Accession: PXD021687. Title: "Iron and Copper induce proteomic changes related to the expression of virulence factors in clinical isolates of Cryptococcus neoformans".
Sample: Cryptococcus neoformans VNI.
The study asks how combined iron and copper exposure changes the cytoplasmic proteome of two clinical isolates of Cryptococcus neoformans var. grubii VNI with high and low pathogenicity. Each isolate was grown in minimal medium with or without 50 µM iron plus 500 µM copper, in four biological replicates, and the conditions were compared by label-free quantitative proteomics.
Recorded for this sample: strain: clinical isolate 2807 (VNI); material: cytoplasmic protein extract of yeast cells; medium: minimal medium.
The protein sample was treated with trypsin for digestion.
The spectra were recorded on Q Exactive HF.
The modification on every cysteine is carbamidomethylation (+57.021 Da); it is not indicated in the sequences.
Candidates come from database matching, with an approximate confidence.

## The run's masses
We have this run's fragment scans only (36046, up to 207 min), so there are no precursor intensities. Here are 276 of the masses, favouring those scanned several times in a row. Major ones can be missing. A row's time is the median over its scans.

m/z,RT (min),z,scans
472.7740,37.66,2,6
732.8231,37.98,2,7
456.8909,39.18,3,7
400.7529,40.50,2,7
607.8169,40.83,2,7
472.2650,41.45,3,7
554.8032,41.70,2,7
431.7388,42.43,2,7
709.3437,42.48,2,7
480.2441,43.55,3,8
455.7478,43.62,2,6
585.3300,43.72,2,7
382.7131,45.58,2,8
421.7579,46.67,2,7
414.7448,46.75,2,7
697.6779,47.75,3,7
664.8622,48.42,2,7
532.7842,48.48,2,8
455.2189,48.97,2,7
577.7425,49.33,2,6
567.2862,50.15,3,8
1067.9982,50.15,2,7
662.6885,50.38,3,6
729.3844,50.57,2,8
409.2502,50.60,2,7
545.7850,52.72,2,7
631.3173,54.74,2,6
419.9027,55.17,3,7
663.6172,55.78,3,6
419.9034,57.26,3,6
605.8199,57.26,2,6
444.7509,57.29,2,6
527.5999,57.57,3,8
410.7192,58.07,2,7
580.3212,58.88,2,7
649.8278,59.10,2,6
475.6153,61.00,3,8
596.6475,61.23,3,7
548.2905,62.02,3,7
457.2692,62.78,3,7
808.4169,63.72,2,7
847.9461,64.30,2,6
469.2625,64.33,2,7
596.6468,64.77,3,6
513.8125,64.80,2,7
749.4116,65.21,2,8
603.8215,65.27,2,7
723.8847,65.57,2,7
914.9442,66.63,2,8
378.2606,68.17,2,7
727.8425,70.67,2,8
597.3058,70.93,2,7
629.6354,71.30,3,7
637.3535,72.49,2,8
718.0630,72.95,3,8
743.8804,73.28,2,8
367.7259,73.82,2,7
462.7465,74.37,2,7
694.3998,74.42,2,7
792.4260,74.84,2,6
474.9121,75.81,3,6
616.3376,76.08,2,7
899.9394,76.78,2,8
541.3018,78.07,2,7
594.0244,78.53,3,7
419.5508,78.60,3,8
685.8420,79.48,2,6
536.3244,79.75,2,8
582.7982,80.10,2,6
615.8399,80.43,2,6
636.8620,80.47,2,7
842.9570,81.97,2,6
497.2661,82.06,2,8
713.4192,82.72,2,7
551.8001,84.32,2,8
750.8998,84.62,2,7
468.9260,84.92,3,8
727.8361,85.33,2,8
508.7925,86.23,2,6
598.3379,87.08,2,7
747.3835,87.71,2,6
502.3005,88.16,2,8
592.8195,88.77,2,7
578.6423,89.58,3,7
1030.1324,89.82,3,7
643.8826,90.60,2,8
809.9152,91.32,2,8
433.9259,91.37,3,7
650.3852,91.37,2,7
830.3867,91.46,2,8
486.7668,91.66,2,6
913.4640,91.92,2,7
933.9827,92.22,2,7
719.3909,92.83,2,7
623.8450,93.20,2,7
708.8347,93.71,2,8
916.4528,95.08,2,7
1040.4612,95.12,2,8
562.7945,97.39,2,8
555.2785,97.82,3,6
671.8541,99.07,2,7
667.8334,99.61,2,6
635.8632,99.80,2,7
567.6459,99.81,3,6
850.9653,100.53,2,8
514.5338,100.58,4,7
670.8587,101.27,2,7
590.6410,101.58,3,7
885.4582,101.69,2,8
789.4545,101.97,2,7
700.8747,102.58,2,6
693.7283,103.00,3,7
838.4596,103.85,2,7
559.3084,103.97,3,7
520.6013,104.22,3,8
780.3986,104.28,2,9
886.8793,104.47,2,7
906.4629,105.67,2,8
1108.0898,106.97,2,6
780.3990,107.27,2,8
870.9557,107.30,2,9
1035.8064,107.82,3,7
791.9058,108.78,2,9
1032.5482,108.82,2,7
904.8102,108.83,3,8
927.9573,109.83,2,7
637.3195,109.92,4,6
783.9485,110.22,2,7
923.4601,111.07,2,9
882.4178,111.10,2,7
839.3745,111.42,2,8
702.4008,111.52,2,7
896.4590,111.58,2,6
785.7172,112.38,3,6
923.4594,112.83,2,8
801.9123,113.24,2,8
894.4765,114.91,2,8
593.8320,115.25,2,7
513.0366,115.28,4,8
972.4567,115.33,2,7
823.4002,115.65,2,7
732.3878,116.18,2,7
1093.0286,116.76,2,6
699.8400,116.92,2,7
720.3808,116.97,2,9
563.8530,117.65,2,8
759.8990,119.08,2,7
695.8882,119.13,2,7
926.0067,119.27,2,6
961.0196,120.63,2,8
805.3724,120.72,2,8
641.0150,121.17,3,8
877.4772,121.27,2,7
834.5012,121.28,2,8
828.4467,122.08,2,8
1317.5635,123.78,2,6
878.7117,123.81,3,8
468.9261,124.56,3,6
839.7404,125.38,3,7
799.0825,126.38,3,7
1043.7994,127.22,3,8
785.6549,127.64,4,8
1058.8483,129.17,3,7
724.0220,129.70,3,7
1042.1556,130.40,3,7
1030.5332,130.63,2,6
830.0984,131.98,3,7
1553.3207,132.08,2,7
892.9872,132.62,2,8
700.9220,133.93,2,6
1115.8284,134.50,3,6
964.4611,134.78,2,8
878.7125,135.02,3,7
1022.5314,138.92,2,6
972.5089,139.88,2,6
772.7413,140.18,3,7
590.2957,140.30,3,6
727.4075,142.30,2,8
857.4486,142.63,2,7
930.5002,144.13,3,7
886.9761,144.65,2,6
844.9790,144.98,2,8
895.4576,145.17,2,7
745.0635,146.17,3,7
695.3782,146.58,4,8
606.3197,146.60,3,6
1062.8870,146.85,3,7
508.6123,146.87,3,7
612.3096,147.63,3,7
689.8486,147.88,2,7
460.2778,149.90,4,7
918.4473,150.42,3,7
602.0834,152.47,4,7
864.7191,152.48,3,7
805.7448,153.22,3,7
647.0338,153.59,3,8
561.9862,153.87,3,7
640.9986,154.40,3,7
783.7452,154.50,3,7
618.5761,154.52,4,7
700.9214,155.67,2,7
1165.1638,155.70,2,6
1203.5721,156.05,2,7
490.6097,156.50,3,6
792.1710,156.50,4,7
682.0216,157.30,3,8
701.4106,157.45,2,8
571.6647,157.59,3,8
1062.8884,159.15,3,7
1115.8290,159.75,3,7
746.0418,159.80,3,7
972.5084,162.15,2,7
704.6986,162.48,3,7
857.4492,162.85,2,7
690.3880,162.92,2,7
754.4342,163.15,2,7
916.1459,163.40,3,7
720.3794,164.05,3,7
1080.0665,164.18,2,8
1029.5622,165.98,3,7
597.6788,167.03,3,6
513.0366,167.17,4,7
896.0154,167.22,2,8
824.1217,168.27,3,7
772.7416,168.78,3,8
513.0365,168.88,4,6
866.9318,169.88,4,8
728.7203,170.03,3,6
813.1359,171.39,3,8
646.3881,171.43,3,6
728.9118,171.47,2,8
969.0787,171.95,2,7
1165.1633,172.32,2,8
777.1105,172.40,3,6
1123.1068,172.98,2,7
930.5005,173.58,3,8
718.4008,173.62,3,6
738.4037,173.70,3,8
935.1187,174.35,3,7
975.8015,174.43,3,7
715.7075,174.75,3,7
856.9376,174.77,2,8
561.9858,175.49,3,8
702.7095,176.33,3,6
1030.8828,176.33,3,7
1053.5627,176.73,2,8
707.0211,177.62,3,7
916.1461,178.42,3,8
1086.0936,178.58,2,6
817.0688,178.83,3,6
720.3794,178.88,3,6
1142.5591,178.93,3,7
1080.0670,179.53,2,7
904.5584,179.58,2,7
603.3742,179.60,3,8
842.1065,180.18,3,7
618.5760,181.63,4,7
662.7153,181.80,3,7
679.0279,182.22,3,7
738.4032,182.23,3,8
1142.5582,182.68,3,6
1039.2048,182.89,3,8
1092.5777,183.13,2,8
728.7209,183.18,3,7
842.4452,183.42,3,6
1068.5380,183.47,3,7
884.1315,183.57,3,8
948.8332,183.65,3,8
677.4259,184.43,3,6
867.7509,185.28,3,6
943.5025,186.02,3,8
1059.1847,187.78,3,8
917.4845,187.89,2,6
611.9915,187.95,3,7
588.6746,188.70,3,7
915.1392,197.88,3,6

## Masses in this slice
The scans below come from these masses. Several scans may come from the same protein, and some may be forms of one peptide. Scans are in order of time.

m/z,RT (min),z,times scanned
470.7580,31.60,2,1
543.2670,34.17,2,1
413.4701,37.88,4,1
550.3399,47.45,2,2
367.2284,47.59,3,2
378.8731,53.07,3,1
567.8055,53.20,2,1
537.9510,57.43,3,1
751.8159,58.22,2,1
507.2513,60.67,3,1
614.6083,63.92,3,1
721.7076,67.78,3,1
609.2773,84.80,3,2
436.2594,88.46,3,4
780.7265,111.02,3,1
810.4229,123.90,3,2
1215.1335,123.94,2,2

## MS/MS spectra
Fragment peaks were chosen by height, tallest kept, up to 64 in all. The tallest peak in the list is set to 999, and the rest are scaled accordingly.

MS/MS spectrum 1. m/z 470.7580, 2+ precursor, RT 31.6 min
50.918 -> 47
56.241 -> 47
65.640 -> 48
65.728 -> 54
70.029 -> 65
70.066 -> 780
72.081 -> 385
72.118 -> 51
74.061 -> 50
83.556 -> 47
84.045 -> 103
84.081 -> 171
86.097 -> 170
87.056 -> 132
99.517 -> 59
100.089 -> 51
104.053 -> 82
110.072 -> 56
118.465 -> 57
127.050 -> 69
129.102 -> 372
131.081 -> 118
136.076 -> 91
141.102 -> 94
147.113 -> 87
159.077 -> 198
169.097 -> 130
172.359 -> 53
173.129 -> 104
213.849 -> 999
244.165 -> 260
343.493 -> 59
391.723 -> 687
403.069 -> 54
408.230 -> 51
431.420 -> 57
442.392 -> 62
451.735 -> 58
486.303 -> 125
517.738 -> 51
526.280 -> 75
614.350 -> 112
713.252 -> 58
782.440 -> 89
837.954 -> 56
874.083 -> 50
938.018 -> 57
Fragment matches:
immonium P 70.066
immonium T 74.061
immonium E-H2O 84.045
immonium K-NH3 84.081
immonium L/I 86.097
y1-H2O+ 129.102
a2+ 131.081
y1+ 147.113
b2+ 159.077
y2+ 244.165
y8++ 391.723
y6+ 614.350
y8+ 782.440
Match: GTPAEGAIPK
ID confidence: probable
Protein: ubiquitinyl hydrolase 1 (CNAG_05650, J9W030)

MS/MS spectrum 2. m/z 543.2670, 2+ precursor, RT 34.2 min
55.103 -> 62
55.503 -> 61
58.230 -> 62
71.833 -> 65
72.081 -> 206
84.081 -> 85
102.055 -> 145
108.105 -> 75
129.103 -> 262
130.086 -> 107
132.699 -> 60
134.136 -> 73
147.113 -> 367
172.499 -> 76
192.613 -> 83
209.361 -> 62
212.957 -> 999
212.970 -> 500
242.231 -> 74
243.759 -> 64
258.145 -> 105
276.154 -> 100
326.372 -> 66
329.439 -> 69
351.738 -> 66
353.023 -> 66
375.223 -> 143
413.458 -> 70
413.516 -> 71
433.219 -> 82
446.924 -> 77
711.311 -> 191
Fragment matches:
immonium V 72.081
immonium K-NH3 84.081
immonium E 102.055
y1-H2O+ 129.103
y1-NH3+ 130.086
y1+ 147.113
y2-H2O+ 258.145
y2+ 276.154
y3+ 375.223
b3+ 433.219
b5+ 711.311
Match: RFEYDVEK
ID confidence: confident
Protein: ubiquitinyl hydrolase 1 (CNAG_05650, J9W030)

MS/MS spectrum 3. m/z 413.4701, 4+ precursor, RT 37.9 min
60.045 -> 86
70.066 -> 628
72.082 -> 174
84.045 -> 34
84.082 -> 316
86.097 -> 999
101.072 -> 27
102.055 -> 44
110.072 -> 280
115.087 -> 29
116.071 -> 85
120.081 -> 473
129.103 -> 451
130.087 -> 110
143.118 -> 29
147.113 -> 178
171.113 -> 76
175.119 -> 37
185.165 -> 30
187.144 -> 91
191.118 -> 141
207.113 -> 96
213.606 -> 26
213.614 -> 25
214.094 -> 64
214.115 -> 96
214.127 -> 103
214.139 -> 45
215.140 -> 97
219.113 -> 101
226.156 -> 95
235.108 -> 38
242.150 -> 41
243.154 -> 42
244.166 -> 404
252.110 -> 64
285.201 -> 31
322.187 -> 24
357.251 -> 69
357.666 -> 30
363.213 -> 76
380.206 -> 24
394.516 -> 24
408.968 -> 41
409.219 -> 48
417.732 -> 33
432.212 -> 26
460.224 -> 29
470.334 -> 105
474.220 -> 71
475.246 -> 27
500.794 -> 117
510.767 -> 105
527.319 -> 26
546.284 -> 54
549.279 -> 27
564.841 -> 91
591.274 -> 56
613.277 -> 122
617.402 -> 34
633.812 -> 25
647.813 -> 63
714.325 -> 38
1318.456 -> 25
Fragment matches:
immonium S 60.045
immonium P 70.066
immonium E-H2O 84.045
immonium K-NH3 84.082
immonium L/I 86.097
immonium E 102.055
immonium H 110.072
immonium F 120.081
y1-H2O+ 129.103
y1-NH3+ 130.087
y1+ 147.113
int. SF-CO 207.113
y2-H2O+ 226.156
int. SF 235.108
y2+ 244.166
b2+ 252.110
y3+ 357.251
b3+ 380.206
b10+++ 394.516
parent-H2O++++ 408.968
parent-NH3++++ 409.219
b11+++ 432.212
y4+ 470.334
b8++ 474.220
b10++ 591.274
y5+ 617.402
b11++ 647.813
Match: HNKEEATHSFLLPK
ID confidence: confident
Protein: ubiquitinyl hydrolase 1 (CNAG_05650, J9W030)

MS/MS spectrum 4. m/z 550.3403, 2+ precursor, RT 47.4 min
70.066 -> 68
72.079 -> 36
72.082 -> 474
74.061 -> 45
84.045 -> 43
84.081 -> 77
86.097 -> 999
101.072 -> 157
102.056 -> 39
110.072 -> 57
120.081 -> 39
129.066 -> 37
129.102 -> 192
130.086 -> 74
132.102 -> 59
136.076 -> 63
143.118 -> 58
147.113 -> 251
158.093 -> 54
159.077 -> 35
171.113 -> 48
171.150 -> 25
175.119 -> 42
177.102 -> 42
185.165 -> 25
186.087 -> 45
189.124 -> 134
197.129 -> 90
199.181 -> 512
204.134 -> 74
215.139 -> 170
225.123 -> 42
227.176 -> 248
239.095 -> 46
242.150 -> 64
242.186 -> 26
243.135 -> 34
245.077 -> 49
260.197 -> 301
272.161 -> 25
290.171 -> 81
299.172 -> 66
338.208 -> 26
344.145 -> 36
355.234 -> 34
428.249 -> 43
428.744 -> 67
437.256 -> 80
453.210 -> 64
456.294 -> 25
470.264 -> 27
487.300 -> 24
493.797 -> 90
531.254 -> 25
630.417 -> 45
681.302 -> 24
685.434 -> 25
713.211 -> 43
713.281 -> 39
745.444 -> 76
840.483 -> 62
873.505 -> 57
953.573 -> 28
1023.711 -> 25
Fragment matches:
immonium E-H2O 84.045
immonium K-NH3 84.081
immonium L/I 86.097
immonium Q 101.072
immonium E 102.056
y1-H2O+ 129.102
y1-NH3+ 130.086
y1+ 147.113
a2+ 199.181
int. LE-CO 215.139
int. LE-H2O 225.123
b2+ 227.176
int. LQ 242.150
y2-H2O+ 242.186
int. LE 243.135
y2+ 260.197
b3-NH3+ 338.208
b3+ 355.234
y7-H2O++ 428.249
y7-NH3++ 428.744
y7++ 437.256
b4+ 470.264
y8++ 493.797
y5+ 630.417
y6+ 745.444
b7+ 840.483
y7+ 873.505
b8+ 953.573
Match: ILQDKLEIK
ID confidence: confident
Protein: ubiquitinyl hydrolase 1 (CNAG_05650, J9W030)

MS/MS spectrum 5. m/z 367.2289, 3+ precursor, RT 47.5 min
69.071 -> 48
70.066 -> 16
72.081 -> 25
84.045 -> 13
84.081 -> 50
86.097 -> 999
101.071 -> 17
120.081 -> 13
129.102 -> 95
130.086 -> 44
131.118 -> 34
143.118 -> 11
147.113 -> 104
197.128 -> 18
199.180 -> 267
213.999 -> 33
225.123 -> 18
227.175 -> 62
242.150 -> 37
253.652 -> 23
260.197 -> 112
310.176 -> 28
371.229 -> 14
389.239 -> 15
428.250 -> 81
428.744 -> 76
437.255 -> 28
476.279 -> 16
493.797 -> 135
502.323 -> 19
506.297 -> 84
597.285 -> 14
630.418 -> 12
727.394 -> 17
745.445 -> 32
The same neutral mass as scan 4, at another charge and at about the same time. The peaks in common include that scan's b2+, y1+, y2+, y5+, y6+, y7++ and y8++.
Fragment matches:
immonium E-H2O 84.045
immonium K-NH3 84.081
immonium L/I 86.097
immonium Q 101.071
y1-H2O+ 129.102
y1-NH3+ 130.086
y1+ 147.113
a2+ 199.180
b2+ 227.175
int. LQ 242.150
y2+ 260.197
y3-H2O+ 371.229
y3+ 389.239
y7-H2O++ 428.250
y7-NH3++ 428.744
y7++ 437.255
y8++ 493.797
y4+ 502.323
y5+ 630.418
y6+ 745.445
Match: ILQDKLEIK
ID confidence: confident
Protein: ubiquitinyl hydrolase 1 (CNAG_05650, J9W030)

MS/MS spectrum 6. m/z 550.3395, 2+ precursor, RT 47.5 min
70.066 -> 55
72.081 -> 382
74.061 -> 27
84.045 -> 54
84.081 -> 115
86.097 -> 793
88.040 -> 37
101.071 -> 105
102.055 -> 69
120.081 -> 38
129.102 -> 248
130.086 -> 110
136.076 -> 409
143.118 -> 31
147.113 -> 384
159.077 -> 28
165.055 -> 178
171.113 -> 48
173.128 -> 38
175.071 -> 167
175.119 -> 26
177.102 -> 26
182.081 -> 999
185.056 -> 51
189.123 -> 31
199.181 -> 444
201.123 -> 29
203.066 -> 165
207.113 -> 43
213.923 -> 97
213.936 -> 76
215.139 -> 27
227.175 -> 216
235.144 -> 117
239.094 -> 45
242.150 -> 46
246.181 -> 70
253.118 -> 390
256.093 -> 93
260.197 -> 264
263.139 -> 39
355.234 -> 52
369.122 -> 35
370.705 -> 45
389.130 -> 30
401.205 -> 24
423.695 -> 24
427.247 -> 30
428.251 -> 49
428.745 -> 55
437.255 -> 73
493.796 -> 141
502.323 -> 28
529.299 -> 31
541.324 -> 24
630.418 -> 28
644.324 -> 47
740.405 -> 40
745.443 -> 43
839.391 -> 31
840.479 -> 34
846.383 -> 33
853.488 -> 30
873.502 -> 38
The same neutral mass as scan 5, at another charge and at about the same time. The peaks in common include scan 5's b2+, y1+, y2+, y4+, y5+, y6+, y7++ and y8++.
Fragment matches:
immonium E-H2O 84.045
immonium K-NH3 84.081
immonium L/I 86.097
immonium D 88.040
immonium Q 101.071
immonium E 102.055
y1-H2O+ 129.102
y1-NH3+ 130.086
y1+ 147.113
a2+ 199.181
b2+ 227.175
y2+ 260.197
b3+ 355.234
y7-H2O++ 428.251
y7-NH3++ 428.745
y7++ 437.255
y8++ 493.796
y4+ 502.323
y5+ 630.418
y6+ 745.443
b7+ 840.479
y7+ 873.502
Match: ILQDKLEIK
ID confidence: confident
Protein: ubiquitinyl hydrolase 1 (CNAG_05650, J9W030)

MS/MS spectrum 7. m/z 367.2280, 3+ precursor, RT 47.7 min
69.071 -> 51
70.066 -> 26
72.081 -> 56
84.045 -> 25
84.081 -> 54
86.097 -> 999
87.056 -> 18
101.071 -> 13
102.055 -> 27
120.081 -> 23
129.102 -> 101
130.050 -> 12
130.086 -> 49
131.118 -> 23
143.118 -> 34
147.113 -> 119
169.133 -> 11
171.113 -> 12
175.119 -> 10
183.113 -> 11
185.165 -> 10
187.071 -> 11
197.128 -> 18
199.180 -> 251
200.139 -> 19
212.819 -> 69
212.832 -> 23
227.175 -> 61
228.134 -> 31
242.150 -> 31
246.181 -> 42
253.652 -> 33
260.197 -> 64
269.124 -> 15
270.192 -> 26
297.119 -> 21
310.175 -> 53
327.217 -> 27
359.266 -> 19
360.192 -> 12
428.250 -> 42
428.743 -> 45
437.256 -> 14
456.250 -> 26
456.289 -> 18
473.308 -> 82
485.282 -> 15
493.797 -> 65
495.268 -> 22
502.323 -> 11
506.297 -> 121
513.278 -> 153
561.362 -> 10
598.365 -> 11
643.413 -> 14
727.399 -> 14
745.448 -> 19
The same neutral mass as scan 6, at another charge and at about the same time. Shared peaks include scan 6's b2+, y1+, y2+, y4+, y6+, y7++ and y8++.
Fragment matches:
immonium E-H2O 84.045
immonium K-NH3 84.081
immonium L/I 86.097
immonium Q 101.071
immonium E 102.055
y1-H2O+ 129.102
y1-NH3+ 130.086
y1+ 147.113
a2+ 199.180
b2+ 227.175
int. LQ 242.150
y2+ 260.197
y7-H2O++ 428.250
y7-NH3++ 428.743
y7++ 437.256
y8-NH3++ 485.282
y8++ 493.797
y4+ 502.323
y6+ 745.448
Match: ILQDKLEIK
ID confidence: probable
Protein: ubiquitinyl hydrolase 1 (CNAG_05650, J9W030)
Likely co-fragmented peptide: RIGEGINLVK [z=3] - y2+ 246.181, b2+ 270.192, y3+ 359.266, y4+ 473.308, b5+ 513.278, y6+ 643.413

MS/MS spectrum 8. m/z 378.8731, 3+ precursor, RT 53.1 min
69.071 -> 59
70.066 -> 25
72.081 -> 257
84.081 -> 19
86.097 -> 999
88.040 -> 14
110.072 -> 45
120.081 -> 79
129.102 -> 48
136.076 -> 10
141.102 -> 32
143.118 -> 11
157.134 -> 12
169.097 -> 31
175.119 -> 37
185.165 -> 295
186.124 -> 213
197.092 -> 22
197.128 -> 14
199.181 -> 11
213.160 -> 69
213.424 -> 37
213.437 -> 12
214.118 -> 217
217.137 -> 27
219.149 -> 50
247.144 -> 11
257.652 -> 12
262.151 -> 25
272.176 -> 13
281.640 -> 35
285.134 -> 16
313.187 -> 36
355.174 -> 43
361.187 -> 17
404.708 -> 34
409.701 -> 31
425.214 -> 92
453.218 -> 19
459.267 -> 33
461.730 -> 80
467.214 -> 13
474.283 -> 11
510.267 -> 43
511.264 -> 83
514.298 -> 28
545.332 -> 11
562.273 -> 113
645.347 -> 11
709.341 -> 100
Fragment matches:
immonium V 72.081
immonium L/I 86.097
immonium H 110.072
immonium F 120.081
immonium Y 136.076
y1+ 175.119
a2+ 185.165
int. VN-CO 186.124
b2+ 213.160
int. VN 214.118
int. VF-CO 219.149
int. VF 247.144
y2+ 262.151
y4++ 281.640
int. FH 285.134
int. VNV 313.187
y5++ 355.174
int. NVF 361.187
y6++ 404.708
y3+ 425.214
y7-NH3++ 453.218
y7++ 461.730
y8++ 511.264
y4+ 562.273
y5+ 709.341
Match: IVNVFHYSR
ID confidence: confident
Protein: ubiquitinyl hydrolase 1 (CNAG_05650, J9W030)

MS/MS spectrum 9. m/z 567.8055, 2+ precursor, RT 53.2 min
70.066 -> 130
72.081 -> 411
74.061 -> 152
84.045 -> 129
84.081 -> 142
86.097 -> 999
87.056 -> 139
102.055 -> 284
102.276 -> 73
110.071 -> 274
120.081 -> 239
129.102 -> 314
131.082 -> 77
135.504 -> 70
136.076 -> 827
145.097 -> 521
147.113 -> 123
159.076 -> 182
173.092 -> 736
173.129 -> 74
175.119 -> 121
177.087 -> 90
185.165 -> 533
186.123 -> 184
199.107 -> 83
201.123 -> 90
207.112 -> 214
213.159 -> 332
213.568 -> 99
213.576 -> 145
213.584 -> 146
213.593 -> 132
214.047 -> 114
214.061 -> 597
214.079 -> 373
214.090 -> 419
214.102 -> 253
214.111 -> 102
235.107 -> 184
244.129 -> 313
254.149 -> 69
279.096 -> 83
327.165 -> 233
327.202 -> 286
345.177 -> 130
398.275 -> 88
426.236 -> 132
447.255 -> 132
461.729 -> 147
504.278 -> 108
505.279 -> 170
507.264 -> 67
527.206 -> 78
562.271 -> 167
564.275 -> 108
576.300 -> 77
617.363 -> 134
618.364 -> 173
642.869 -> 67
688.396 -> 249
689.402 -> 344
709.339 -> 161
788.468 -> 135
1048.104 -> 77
Same neutral mass as scan 8, in a different charge state and at about the same time. The peaks in common include scan 8's b2+, y1+, y4+, y5+ and y7++.
Fragment matches:
immonium V 72.081
immonium L/I 86.097
immonium N 87.056
immonium H 110.071
immonium F 120.081
immonium Y 136.076
y1+ 175.119
a2+ 185.165
b2+ 213.159
b3+ 327.202
y7++ 461.729
y4+ 562.271
y5+ 709.339
Match: IVNVFHYSR
ID confidence: probable
Protein: ubiquitinyl hydrolase 1 (CNAG_05650, J9W030)
Likely co-fragmented peptide: TAATVAITEVR [z=2] - b2+ 173.092, b3+ 244.129, b4+ 345.177, y4+ 504.278, y5+ 617.363, y6+ 688.396

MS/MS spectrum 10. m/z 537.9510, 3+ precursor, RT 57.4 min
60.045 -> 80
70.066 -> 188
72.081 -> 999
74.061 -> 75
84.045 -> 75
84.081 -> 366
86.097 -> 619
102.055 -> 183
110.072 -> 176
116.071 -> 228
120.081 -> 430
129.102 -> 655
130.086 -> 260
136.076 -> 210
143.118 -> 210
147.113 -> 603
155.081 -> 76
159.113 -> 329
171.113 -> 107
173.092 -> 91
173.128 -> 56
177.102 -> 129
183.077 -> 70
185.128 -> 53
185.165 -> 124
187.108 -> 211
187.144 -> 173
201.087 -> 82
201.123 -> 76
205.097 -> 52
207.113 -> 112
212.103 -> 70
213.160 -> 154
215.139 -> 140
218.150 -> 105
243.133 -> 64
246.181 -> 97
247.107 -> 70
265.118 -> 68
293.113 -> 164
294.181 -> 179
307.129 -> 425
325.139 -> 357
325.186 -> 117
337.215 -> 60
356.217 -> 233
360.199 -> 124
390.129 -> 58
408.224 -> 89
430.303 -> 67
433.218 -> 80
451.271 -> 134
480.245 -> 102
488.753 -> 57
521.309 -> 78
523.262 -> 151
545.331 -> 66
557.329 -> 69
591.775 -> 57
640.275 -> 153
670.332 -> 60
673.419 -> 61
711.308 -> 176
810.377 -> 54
Compared with scan 2, the neutral mass is about 526.31 Da heavier. Recurring here: that scan's b3+, b5+ and y1+.
Fragment matches:
immonium V 72.081
y1++ 74.061
immonium E-H2O 84.045
immonium K-NH3 84.081
immonium L/I 86.097
immonium E 102.055
immonium F 120.081
y1-H2O+ 129.102
y1-NH3+ 130.086
immonium Y 136.076
y1+ 147.113
y2+ 246.181
y6++ 337.215
y4+ 430.303
b3+ 433.218
y8++ 451.271
y5+ 545.331
b9++ 591.775
y6+ 673.419
b5+ 711.308
b6+ 810.377
Match: RFEYDVEKDALVK
ID confidence: confident
Protein: ubiquitinyl hydrolase 1 (CNAG_05650, J9W030)

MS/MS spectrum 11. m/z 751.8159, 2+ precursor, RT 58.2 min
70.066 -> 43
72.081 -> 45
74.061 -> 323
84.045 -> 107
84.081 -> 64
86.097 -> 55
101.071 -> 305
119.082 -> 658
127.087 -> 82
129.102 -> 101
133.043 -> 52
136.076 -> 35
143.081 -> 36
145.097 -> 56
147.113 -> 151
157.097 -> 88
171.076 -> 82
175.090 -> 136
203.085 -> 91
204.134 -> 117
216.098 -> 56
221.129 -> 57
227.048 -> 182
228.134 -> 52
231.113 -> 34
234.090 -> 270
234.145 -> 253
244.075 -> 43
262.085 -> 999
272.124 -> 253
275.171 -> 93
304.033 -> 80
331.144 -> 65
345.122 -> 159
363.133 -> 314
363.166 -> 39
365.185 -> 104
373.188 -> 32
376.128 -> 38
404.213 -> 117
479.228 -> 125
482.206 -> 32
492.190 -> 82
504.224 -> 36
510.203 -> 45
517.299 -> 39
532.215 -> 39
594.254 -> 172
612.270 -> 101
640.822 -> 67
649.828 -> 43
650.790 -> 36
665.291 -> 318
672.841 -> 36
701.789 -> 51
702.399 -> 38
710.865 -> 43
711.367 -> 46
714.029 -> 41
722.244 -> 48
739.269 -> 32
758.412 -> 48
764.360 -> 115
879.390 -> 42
Fragment matches:
immonium V 72.081
a1+ 74.061
immonium K-NH3 84.081
y1-H2O+ 129.102
immonium C(cam) 133.043
y1+ 147.113
a2+ 234.090
y2+ 234.145
b2-H2O+ 244.075
b2+ 262.085
b3-H2O+ 345.122
b3+ 363.133
int. TFN 363.166
y3+ 365.185
y4+ 479.228
a4+ 482.206
b4-H2O+ 492.190
b4+ 510.203
y5+ 594.254
y11-H2O++ 612.270
y6+ 665.291
b6-NH3+ 722.244
b6+ 739.269
y7+ 764.360
y8+ 879.390
Match: TCTFNDVADNMSK
ID confidence: confident
Protein: ubiquitinyl hydrolase 1 (CNAG_05650, J9W030)

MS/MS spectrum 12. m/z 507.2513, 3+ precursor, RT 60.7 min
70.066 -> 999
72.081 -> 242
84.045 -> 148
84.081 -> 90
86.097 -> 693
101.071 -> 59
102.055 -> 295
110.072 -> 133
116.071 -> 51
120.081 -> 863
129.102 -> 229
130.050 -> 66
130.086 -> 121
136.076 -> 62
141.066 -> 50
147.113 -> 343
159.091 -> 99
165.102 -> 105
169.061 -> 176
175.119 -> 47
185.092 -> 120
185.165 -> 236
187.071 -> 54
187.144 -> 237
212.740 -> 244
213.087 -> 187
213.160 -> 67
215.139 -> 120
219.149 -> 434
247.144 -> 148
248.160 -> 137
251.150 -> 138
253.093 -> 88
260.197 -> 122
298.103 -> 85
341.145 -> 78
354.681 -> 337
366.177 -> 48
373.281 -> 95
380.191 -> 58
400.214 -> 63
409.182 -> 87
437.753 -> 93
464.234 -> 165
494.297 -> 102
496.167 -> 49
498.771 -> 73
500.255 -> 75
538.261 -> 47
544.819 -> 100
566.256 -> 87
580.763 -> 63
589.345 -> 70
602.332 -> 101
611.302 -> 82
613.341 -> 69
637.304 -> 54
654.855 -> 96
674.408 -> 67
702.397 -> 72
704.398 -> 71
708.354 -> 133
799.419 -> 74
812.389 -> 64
Fragment matches:
immonium P 70.066
immonium V 72.081
immonium E-H2O 84.045
immonium K-NH3 84.081
immonium L/I 86.097
immonium E 102.055
immonium H 110.072
y2-NH3++ 116.071
immonium F 120.081
y1-H2O+ 129.102
y1-NH3+ 130.086
y1+ 147.113
int. EG-H2O 169.061
int. VL-CO 185.165
int. EG 187.071
int. VL 213.160
a2+ 219.149
b2+ 247.144
y2+ 248.160
int. LH 251.150
y6++ 354.681
int. LHE 380.191
y4+ 464.234
y10++ 580.763
y5+ 611.302
y11++ 637.304
y6+ 708.354
b7+ 812.389
Match: FVLHEGEPFSETK
ID confidence: confident
Protein: ubiquitinyl hydrolase 1 (CNAG_05650, J9W030)

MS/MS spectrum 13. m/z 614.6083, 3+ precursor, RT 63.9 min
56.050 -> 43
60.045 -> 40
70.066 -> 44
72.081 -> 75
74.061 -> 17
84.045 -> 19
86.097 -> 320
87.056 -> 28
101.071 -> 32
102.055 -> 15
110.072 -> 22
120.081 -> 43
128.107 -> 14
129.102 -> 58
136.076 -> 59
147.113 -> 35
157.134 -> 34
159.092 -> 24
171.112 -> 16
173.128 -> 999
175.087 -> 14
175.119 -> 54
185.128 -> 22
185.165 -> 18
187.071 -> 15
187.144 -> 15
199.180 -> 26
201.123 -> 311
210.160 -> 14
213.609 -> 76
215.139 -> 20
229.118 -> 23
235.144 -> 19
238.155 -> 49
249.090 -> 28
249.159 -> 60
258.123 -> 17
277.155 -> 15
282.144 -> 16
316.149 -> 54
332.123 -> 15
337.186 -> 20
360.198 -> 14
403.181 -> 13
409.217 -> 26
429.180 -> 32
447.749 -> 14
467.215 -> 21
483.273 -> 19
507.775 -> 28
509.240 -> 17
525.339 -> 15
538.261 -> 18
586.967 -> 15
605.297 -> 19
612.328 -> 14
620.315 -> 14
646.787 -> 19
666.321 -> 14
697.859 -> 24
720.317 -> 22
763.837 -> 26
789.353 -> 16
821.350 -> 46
Fragment matches:
a1+ 60.045
immonium V 72.081
immonium E-H2O 84.045
immonium L/I 86.097
immonium Q 101.071
immonium E 102.055
immonium H 110.072
immonium F 120.081
a2+ 173.128
y1+ 175.119
b2+ 201.123
int. LD 229.118
b3+ 316.149
b4+ 403.181
y3+ 409.217
y8++ 509.240
y4+ 538.261
y10++ 646.787
y5+ 666.321
y11++ 720.317
y12++ 763.837
y13-CH4SO++ 789.353
y13++ 821.350
Match: SLDSFM[+15.9949]QHDVQEFSR
ID confidence: confident
Protein: ubiquitinyl hydrolase 1 (CNAG_05650, J9W030)

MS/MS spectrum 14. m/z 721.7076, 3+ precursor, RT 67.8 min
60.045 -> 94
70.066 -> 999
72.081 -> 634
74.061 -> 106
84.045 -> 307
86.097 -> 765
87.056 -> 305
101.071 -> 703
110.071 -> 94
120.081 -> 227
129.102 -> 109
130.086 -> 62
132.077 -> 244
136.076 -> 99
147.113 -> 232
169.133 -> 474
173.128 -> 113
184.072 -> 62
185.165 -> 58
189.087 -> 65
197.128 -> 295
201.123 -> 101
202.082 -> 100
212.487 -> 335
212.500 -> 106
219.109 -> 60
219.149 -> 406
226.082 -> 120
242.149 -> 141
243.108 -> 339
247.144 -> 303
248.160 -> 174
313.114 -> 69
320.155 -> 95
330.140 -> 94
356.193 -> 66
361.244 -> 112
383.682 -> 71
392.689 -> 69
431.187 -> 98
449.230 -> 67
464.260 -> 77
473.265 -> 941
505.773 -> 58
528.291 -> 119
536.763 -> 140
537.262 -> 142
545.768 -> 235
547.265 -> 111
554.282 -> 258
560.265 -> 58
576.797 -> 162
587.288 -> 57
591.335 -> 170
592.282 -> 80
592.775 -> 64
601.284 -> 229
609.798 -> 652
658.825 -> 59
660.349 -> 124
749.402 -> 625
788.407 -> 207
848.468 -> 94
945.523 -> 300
Fragment matches:
immonium S 60.045
immonium P 70.066
immonium V 72.081
y1++ 74.061
immonium E-H2O 84.045
immonium L/I 86.097
immonium N 87.056
immonium Q 101.071
immonium H 110.071
immonium F 120.081
y1-H2O+ 129.102
y1-NH3+ 130.086
immonium Y 136.076
y1+ 147.113
int. PV-CO 169.133
int. SN-H2O 184.072
int. TS 189.087
int. PV 197.128
int. SN 202.082
a2+ 219.149
int. LQ 242.149
int. NQ 243.108
b2+ 247.144
y2+ 248.160
int. SNQ 330.140
y3+ 361.244
int. QTSN 431.187
y9-H2O++ 464.260
y9++ 473.265
y10-H2O++ 528.291
b9-H2O++ 536.763
b9-H2O++ isotope 537.262
b9++ 545.768
b4+ 547.265
y5+ 591.335
b10-NH3++ 601.284
b10++ 609.798
b5+ 660.349
y7+ 749.402
b6+ 788.407
y8+ 848.468
y9+ 945.523
Match: VFYHLQTSNQPVGTTELTK
ID confidence: confident
Protein: ubiquitinyl hydrolase 1 (CNAG_05650, J9W030)

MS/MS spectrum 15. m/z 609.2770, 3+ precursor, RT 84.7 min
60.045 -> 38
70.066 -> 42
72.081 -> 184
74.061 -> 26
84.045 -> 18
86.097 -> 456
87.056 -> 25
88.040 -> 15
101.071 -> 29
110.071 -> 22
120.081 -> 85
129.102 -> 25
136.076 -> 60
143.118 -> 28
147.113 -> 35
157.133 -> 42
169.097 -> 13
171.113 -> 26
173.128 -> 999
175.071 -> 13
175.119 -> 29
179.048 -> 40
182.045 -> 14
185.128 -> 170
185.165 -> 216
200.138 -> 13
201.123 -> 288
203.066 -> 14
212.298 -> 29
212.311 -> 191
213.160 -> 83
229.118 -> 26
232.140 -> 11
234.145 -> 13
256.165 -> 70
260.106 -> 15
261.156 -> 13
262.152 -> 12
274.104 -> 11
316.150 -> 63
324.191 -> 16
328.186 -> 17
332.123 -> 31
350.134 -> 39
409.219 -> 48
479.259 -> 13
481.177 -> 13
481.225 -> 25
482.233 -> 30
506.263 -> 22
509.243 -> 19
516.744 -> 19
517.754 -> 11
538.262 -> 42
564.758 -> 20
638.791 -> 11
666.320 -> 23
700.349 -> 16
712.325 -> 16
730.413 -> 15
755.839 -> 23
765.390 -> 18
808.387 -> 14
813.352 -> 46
Compared with scan 13, this peptide measures about 15.99 Da lighter. Recurring here: scan 13's b2+, b3+, y1+, y3+, y4+, y5+ and y8++. Shifted by that mass, divided by the ion's charge: scan 13's y10++ to 638.791, y11++ to 712.325, y12++ to 755.839, y13++ to 813.352.
Fragment matches:
a1+ 60.045
immonium V 72.081
immonium E-H2O 84.045
immonium L/I 86.097
immonium D 88.040
immonium Q 101.071
immonium H 110.071
immonium F 120.081
a2+ 173.128
int. DS-CO 175.071
y1+ 175.119
b2+ 201.123
int. DS 203.066
int. LD 229.118
int. MQ 260.106
y2+ 262.152
b3+ 316.150
int. DSF-H2O 332.123
int. DSF 350.134
y3+ 409.219
int. DSFM 481.177
y8++ 509.243
y4+ 538.262
y9-NH3++ 564.758
y10++ 638.791
y5+ 666.320
y11++ 712.325
y12++ 755.839
y6+ 765.390
y13++ 813.352
Match: SLDSFMQHDVQEFSR
ID confidence: confident
Protein: ubiquitinyl hydrolase 1 (CNAG_05650, J9W030)

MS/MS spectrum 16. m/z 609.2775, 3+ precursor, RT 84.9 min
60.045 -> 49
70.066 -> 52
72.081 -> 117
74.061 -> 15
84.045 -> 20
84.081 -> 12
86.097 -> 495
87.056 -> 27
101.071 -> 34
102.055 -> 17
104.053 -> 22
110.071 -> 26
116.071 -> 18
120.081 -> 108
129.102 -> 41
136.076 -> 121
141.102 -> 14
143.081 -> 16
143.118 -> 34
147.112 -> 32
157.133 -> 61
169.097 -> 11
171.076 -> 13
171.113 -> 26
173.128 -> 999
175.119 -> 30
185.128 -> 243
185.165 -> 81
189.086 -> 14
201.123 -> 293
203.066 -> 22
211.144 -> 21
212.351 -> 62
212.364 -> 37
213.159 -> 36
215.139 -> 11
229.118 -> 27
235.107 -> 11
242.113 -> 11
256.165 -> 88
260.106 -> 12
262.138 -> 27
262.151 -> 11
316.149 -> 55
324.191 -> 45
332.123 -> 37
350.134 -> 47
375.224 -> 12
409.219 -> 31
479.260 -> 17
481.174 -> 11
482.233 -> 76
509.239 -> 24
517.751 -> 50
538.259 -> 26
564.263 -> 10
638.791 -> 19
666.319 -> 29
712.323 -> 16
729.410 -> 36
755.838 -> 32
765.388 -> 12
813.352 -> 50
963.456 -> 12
The same precursor as scan 15 and at about the same time. Shared peaks include scan 15's y4+, y5+, y6+, y8++, y10++, y11++, y12++ and y13++.
Fragment matches:
a1+ 60.045
immonium V 72.081
immonium E-H2O 84.045
immonium L/I 86.097
immonium Q 101.071
immonium E 102.055
immonium M 104.053
immonium H 110.071
immonium F 120.081
a2+ 173.128
y1+ 175.119
b2+ 201.123
int. DS 203.066
int. LD 229.118
int. SF 235.107
int. MQ 260.106
y2+ 262.151
b3+ 316.149
int. DSF-H2O 332.123
int. DSF 350.134
y3+ 409.219
int. DSFM 481.174
y8++ 509.239
y4+ 538.259
y9-H2O++ 564.263
y10++ 638.791
y5+ 666.319
y11++ 712.323
y12++ 755.838
y6+ 765.388
y13++ 813.352
Match: SLDSFMQHDVQEFSR
ID confidence: confident
Protein: ubiquitinyl hydrolase 1 (CNAG_05650, J9W030)

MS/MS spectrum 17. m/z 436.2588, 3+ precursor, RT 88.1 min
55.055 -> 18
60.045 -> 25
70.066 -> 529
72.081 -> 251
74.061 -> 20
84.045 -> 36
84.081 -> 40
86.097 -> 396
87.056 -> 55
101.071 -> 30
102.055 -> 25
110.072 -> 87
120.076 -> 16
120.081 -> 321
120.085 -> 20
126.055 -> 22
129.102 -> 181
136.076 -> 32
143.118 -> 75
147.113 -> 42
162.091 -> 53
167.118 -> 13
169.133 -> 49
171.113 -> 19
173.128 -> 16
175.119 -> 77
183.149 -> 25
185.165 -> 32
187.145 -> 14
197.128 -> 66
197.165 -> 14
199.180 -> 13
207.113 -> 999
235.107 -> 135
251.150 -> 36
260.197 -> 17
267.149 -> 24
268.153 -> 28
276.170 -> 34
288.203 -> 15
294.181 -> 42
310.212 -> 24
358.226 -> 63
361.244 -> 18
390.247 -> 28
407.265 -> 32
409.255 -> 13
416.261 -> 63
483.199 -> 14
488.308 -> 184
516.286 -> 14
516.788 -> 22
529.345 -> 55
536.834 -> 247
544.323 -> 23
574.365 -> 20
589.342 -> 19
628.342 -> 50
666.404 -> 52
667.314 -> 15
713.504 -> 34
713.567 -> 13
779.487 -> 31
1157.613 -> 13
Fragment matches:
a1+ 60.045
immonium P 70.066
immonium V 72.081
immonium Q-NH3 84.045
immonium L/I 86.097
immonium Q 101.071
immonium H 110.072
immonium F 120.081
int. PV-CO 169.133
y1+ 175.119
int. PV 197.128
a2+ 207.113
b2+ 235.107
int. LH 251.150
y2+ 288.203
int. PPV 294.181
int. PVL 310.212
y9+++ 358.226
y6++ 390.247
int. PPVL 407.265
y3+ 416.261
y8++ 488.308
y4+ 529.345
y9++ 536.834
int. PPVLH 544.323
y5+ 666.404
y6+ 779.487
Match: SFPPVLHLQLR
ID confidence: confident
Protein: ubiquitinyl hydrolase 1 (CNAG_05650, J9W030)

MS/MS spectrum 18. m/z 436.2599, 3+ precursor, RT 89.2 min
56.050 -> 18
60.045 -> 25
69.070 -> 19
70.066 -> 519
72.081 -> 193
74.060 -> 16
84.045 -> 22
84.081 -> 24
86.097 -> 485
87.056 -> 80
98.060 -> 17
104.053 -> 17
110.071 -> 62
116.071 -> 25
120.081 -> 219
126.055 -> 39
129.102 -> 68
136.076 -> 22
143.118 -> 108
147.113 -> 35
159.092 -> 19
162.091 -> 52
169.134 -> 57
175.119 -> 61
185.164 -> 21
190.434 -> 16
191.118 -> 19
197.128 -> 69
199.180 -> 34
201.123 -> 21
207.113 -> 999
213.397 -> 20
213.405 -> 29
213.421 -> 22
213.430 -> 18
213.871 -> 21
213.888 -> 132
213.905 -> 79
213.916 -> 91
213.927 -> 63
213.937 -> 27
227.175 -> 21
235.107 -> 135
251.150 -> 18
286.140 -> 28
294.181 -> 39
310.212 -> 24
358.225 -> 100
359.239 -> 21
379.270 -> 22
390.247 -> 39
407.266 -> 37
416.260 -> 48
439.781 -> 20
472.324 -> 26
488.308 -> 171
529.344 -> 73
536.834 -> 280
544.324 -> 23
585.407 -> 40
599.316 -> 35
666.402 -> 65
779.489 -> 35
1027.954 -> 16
Same precursor as scan 17. The peaks in common include that scan's y3+, y4+, y5+, y6+, y6++, y8++, y9++ and y9+++.
Fragment matches:
a1+ 60.045
immonium P 70.066
immonium V 72.081
immonium Q-NH3 84.045
immonium L/I 86.097
immonium H 110.071
immonium F 120.081
int. PV-CO 169.134
y1+ 175.119
int. PV 197.128
a2+ 207.113
b2+ 235.107
int. LH 251.150
int. PPV 294.181
int. PVL 310.212
y9+++ 358.225
y6++ 390.247
int. PPVL 407.266
y3+ 416.260
y7++ 439.781
y8++ 488.308
y4+ 529.344
y9++ 536.834
int. PPVLH 544.324
y5+ 666.402
y6+ 779.489
Match: SFPPVLHLQLR
ID confidence: confident
Protein: ubiquitinyl hydrolase 1 (CNAG_05650, J9W030)

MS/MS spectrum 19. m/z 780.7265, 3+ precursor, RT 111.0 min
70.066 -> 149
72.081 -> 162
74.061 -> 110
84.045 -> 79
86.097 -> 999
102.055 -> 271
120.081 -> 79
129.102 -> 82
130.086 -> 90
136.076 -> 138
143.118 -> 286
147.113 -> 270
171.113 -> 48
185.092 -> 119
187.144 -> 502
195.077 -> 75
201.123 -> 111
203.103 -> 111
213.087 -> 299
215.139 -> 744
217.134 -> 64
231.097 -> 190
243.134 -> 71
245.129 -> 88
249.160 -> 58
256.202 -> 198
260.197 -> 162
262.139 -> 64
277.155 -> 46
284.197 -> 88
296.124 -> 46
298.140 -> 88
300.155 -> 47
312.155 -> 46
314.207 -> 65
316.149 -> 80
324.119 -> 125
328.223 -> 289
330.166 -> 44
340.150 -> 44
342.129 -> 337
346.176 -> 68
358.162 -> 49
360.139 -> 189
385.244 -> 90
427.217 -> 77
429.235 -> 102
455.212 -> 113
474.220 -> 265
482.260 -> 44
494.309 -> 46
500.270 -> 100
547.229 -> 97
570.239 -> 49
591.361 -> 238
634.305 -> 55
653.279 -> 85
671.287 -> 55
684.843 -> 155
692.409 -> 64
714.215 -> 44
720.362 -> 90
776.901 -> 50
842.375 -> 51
Fragment matches:
immonium P 70.066
immonium V 72.081
y1++ 74.061
immonium E-H2O 84.045
immonium L/I 86.097
a1+ 102.055
immonium F 120.081
y1-H2O+ 129.102
y1-NH3+ 130.086
y1+ 147.113
int. TV 201.123
a2+ 203.103
b2-H2O+ 213.087
int. EL-CO 215.139
int. PF-CO 217.134
b2+ 231.097
int. EL 243.134
int. PF 245.129
y2+ 260.197
int. VLA 284.197
int. DTV-H2O 298.140
int. LDT-H2O 312.155
int. TVL 314.207
int. DTV 316.149
int. LDT 330.166
int. ELD-H2O 340.150
b3-H2O+ 342.129
int. PFT 346.176
int. ELD 358.162
b3+ 360.139
int. TVLA 385.244
int. LDTV 429.235
b4-H2O+ 455.212
y4+ 494.309
b5-H2O+ 570.239
y5+ 591.361
b6-H2O+ 671.287
y12++ 684.843
y6+ 692.409
y13++ 720.362
y14++ 776.901
Match: ETELDTVLAPFTESDTPPHLK
ID confidence: confident
Protein: ubiquitinyl hydrolase 1 (CNAG_05650, J9W030)

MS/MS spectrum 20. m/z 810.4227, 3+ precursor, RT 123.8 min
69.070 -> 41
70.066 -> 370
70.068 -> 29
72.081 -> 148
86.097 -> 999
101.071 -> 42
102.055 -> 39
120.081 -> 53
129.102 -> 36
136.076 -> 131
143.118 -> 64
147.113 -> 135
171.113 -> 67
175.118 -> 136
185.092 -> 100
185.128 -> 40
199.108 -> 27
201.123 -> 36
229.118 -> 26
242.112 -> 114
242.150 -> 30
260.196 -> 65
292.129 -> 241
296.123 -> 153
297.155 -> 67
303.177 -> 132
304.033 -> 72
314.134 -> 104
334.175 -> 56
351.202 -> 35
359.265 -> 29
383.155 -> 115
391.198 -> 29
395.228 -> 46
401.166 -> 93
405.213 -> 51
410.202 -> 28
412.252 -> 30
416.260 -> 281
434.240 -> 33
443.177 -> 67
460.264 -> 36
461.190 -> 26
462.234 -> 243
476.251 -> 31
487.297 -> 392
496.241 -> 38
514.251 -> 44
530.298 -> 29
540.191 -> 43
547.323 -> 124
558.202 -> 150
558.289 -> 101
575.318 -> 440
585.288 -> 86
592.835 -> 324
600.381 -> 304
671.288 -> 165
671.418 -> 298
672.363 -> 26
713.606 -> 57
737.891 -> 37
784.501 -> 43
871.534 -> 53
Fragment matches:
immonium P 70.066
immonium V 72.081
immonium L/I 86.097
immonium Q 101.071
immonium E 102.055
immonium Y 136.076
a2+ 143.118
b2+ 171.113
y1+ 175.118
int. PS 185.092
int. LA 185.128
int. PT 199.108
int. SL 201.123
int. DI 229.118
int. QI 242.150
int. YQ 292.129
int. PSE-H2O 296.123
y2+ 303.177
int. PSE 314.134
b3+ 334.175
int. VYQ 391.198
int. PSES 401.166
int. YQI 405.213
y3+ 416.260
a4+ 434.240
int. PTED 443.177
b4+ 462.234
y4+ 487.297
int. PSESL 514.251
a5+ 547.323
int. PTEDD 558.202
b5-NH3+ 558.289
b5+ 575.318
int. PSESLA 585.288
y11++ 592.835
y5+ 600.381
int. PTEDDI 671.288
y6+ 671.418
b6+ 672.363
y7+ 784.501
y8+ 871.534
Match: AVYQIPTEDDIPSESLALALQR
ID confidence: confident
Protein: ubiquitinyl hydrolase 1 (CNAG_05650, J9W030)

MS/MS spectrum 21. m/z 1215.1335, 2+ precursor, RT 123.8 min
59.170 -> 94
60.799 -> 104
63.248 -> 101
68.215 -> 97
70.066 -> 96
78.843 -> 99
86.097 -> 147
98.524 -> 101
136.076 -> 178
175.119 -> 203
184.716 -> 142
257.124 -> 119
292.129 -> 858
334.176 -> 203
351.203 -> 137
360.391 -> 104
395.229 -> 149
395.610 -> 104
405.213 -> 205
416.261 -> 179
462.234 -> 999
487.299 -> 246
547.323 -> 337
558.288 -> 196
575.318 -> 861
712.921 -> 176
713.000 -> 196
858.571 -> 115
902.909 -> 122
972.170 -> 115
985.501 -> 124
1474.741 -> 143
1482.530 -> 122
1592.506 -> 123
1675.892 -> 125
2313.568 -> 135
The same neutral mass as scan 20, in a different charge state and at about the same time. Shared peaks include scan 20's b3+, b4+, b5+, y1+, y3+ and y4+.
Fragment matches:
immonium P 70.066
immonium L/I 86.097
immonium Y 136.076
y1+ 175.119
int. YQ 292.129
b3+ 334.176
int. YQI 405.213
y3+ 416.261
b4+ 462.234
y4+ 487.299
a5+ 547.323
b5-NH3+ 558.288
b5+ 575.318
Match: AVYQIPTEDDIPSESLALALQR
ID confidence: probable
Protein: ubiquitinyl hydrolase 1 (CNAG_05650, J9W030)

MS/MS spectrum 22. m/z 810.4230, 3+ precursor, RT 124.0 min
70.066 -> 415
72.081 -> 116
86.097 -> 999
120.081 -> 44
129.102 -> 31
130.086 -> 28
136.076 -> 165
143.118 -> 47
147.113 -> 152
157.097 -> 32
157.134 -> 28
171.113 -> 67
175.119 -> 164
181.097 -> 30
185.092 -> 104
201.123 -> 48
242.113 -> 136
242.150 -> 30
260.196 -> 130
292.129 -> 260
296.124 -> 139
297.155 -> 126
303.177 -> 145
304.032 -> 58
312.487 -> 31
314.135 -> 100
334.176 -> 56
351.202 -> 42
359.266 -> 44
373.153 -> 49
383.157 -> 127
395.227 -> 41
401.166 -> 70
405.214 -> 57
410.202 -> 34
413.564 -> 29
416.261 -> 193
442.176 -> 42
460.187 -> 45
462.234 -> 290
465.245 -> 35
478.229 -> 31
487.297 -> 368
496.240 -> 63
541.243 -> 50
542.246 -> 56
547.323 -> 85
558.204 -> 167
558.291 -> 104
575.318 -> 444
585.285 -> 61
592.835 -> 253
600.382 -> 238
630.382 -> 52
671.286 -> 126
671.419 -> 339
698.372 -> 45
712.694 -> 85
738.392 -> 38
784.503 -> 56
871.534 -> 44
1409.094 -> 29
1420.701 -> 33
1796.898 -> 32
Same precursor as scan 20 and at about the same time. The peaks in common include that scan's y2+, y3+, y4+, y5+, y6+, y7+, y8+ and y11++.
Fragment matches:
immonium P 70.066
immonium V 72.081
immonium L/I 86.097
immonium Y 136.076
a2+ 143.118
int. PS-CO 157.097
b2+ 171.113
y1+ 175.119
int. PS 185.092
int. SL 201.123
int. QI 242.150
int. YQ 292.129
int. PSE-H2O 296.124
y2+ 303.177
int. PSE 314.135
b3+ 334.176
int. PSES 401.166
int. YQI 405.214
y3+ 416.261
b4+ 462.234
y4+ 487.297
a5+ 547.323
int. PTEDD 558.204
b5-NH3+ 558.291
b5+ 575.318
int. PSESLA 585.285
y11++ 592.835
y5+ 600.382
int. PTEDDI 671.286
y6+ 671.419
y13-NH3++ 698.372
y7+ 784.503
y8+ 871.534
Match: AVYQIPTEDDIPSESLALALQR
ID confidence: confident
Protein: ubiquitinyl hydrolase 1 (CNAG_05650, J9W030)

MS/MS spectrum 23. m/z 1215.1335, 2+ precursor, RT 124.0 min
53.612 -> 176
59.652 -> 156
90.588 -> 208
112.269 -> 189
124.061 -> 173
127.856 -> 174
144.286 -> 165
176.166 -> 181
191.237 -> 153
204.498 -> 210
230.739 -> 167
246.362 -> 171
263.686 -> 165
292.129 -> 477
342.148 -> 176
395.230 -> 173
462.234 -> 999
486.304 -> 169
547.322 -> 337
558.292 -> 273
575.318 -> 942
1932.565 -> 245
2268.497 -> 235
Fragment matches:
b4+ 462.234
a5+ 547.322
b5-NH3+ 558.292
b5+ 575.318
Match: AVYQIPTEDDIPSESLALALQR
ID confidence: possible
Protein: ubiquitinyl hydrolase 1 (CNAG_05650, J9W030), if the peptide is right

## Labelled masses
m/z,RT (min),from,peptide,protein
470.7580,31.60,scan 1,GTPAEGAIPK,ubiquitinyl hydrolase 1 (J9W030)
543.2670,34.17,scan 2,RFEYDVEK,ubiquitinyl hydrolase 1 (J9W030)
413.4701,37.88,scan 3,HNKEEATHSFLLPK,ubiquitinyl hydrolase 1 (J9W030)
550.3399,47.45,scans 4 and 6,ILQDKLEIK,ubiquitinyl hydrolase 1 (J9W030)
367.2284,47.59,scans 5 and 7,ILQDKLEIK,ubiquitinyl hydrolase 1 (J9W030)
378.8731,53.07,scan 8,IVNVFHYSR,ubiquitinyl hydrolase 1 (J9W030)
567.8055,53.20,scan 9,IVNVFHYSR,ubiquitinyl hydrolase 1 (J9W030)
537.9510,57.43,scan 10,RFEYDVEKDALVK,ubiquitinyl hydrolase 1 (J9W030)
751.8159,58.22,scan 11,TCTFNDVADNMSK,ubiquitinyl hydrolase 1 (J9W030)
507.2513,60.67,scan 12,FVLHEGEPFSETK,ubiquitinyl hydrolase 1 (J9W030)
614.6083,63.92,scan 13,SLDSFM[+15.9949]QHDVQEFSR,ubiquitinyl hydrolase 1 (J9W030)
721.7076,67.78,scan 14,VFYHLQTSNQPVGTTELTK,ubiquitinyl hydrolase 1 (J9W030)
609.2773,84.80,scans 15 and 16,SLDSFMQHDVQEFSR,ubiquitinyl hydrolase 1 (J9W030)
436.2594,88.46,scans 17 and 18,SFPPVLHLQLR,ubiquitinyl hydrolase 1 (J9W030)
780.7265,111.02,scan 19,ETELDTVLAPFTESDTPPHLK,ubiquitinyl hydrolase 1 (J9W030)
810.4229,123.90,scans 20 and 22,AVYQIPTEDDIPSESLALALQR,ubiquitinyl hydrolase 1 (J9W030)
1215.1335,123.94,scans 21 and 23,AVYQIPTEDDIPSESLALALQR,ubiquitinyl hydrolase 1 (J9W030)

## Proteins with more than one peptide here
- Scans 1, 2, 3, 4, 5, 6, 7, 8, 9, 10, 11, 12, 13, 14, 15, 16, 17, 18, 19, 20, 21 and 22: 13 peptides of ubiquitinyl hydrolase 1 (CNAG_05650, J9W030). These scans cover residues 236-276, 282-305, 308-317, 392-415, 528-548, 924-950, 1010-1018 and 1030-1042 of its 1116 residues. Scan 23 may belong here too.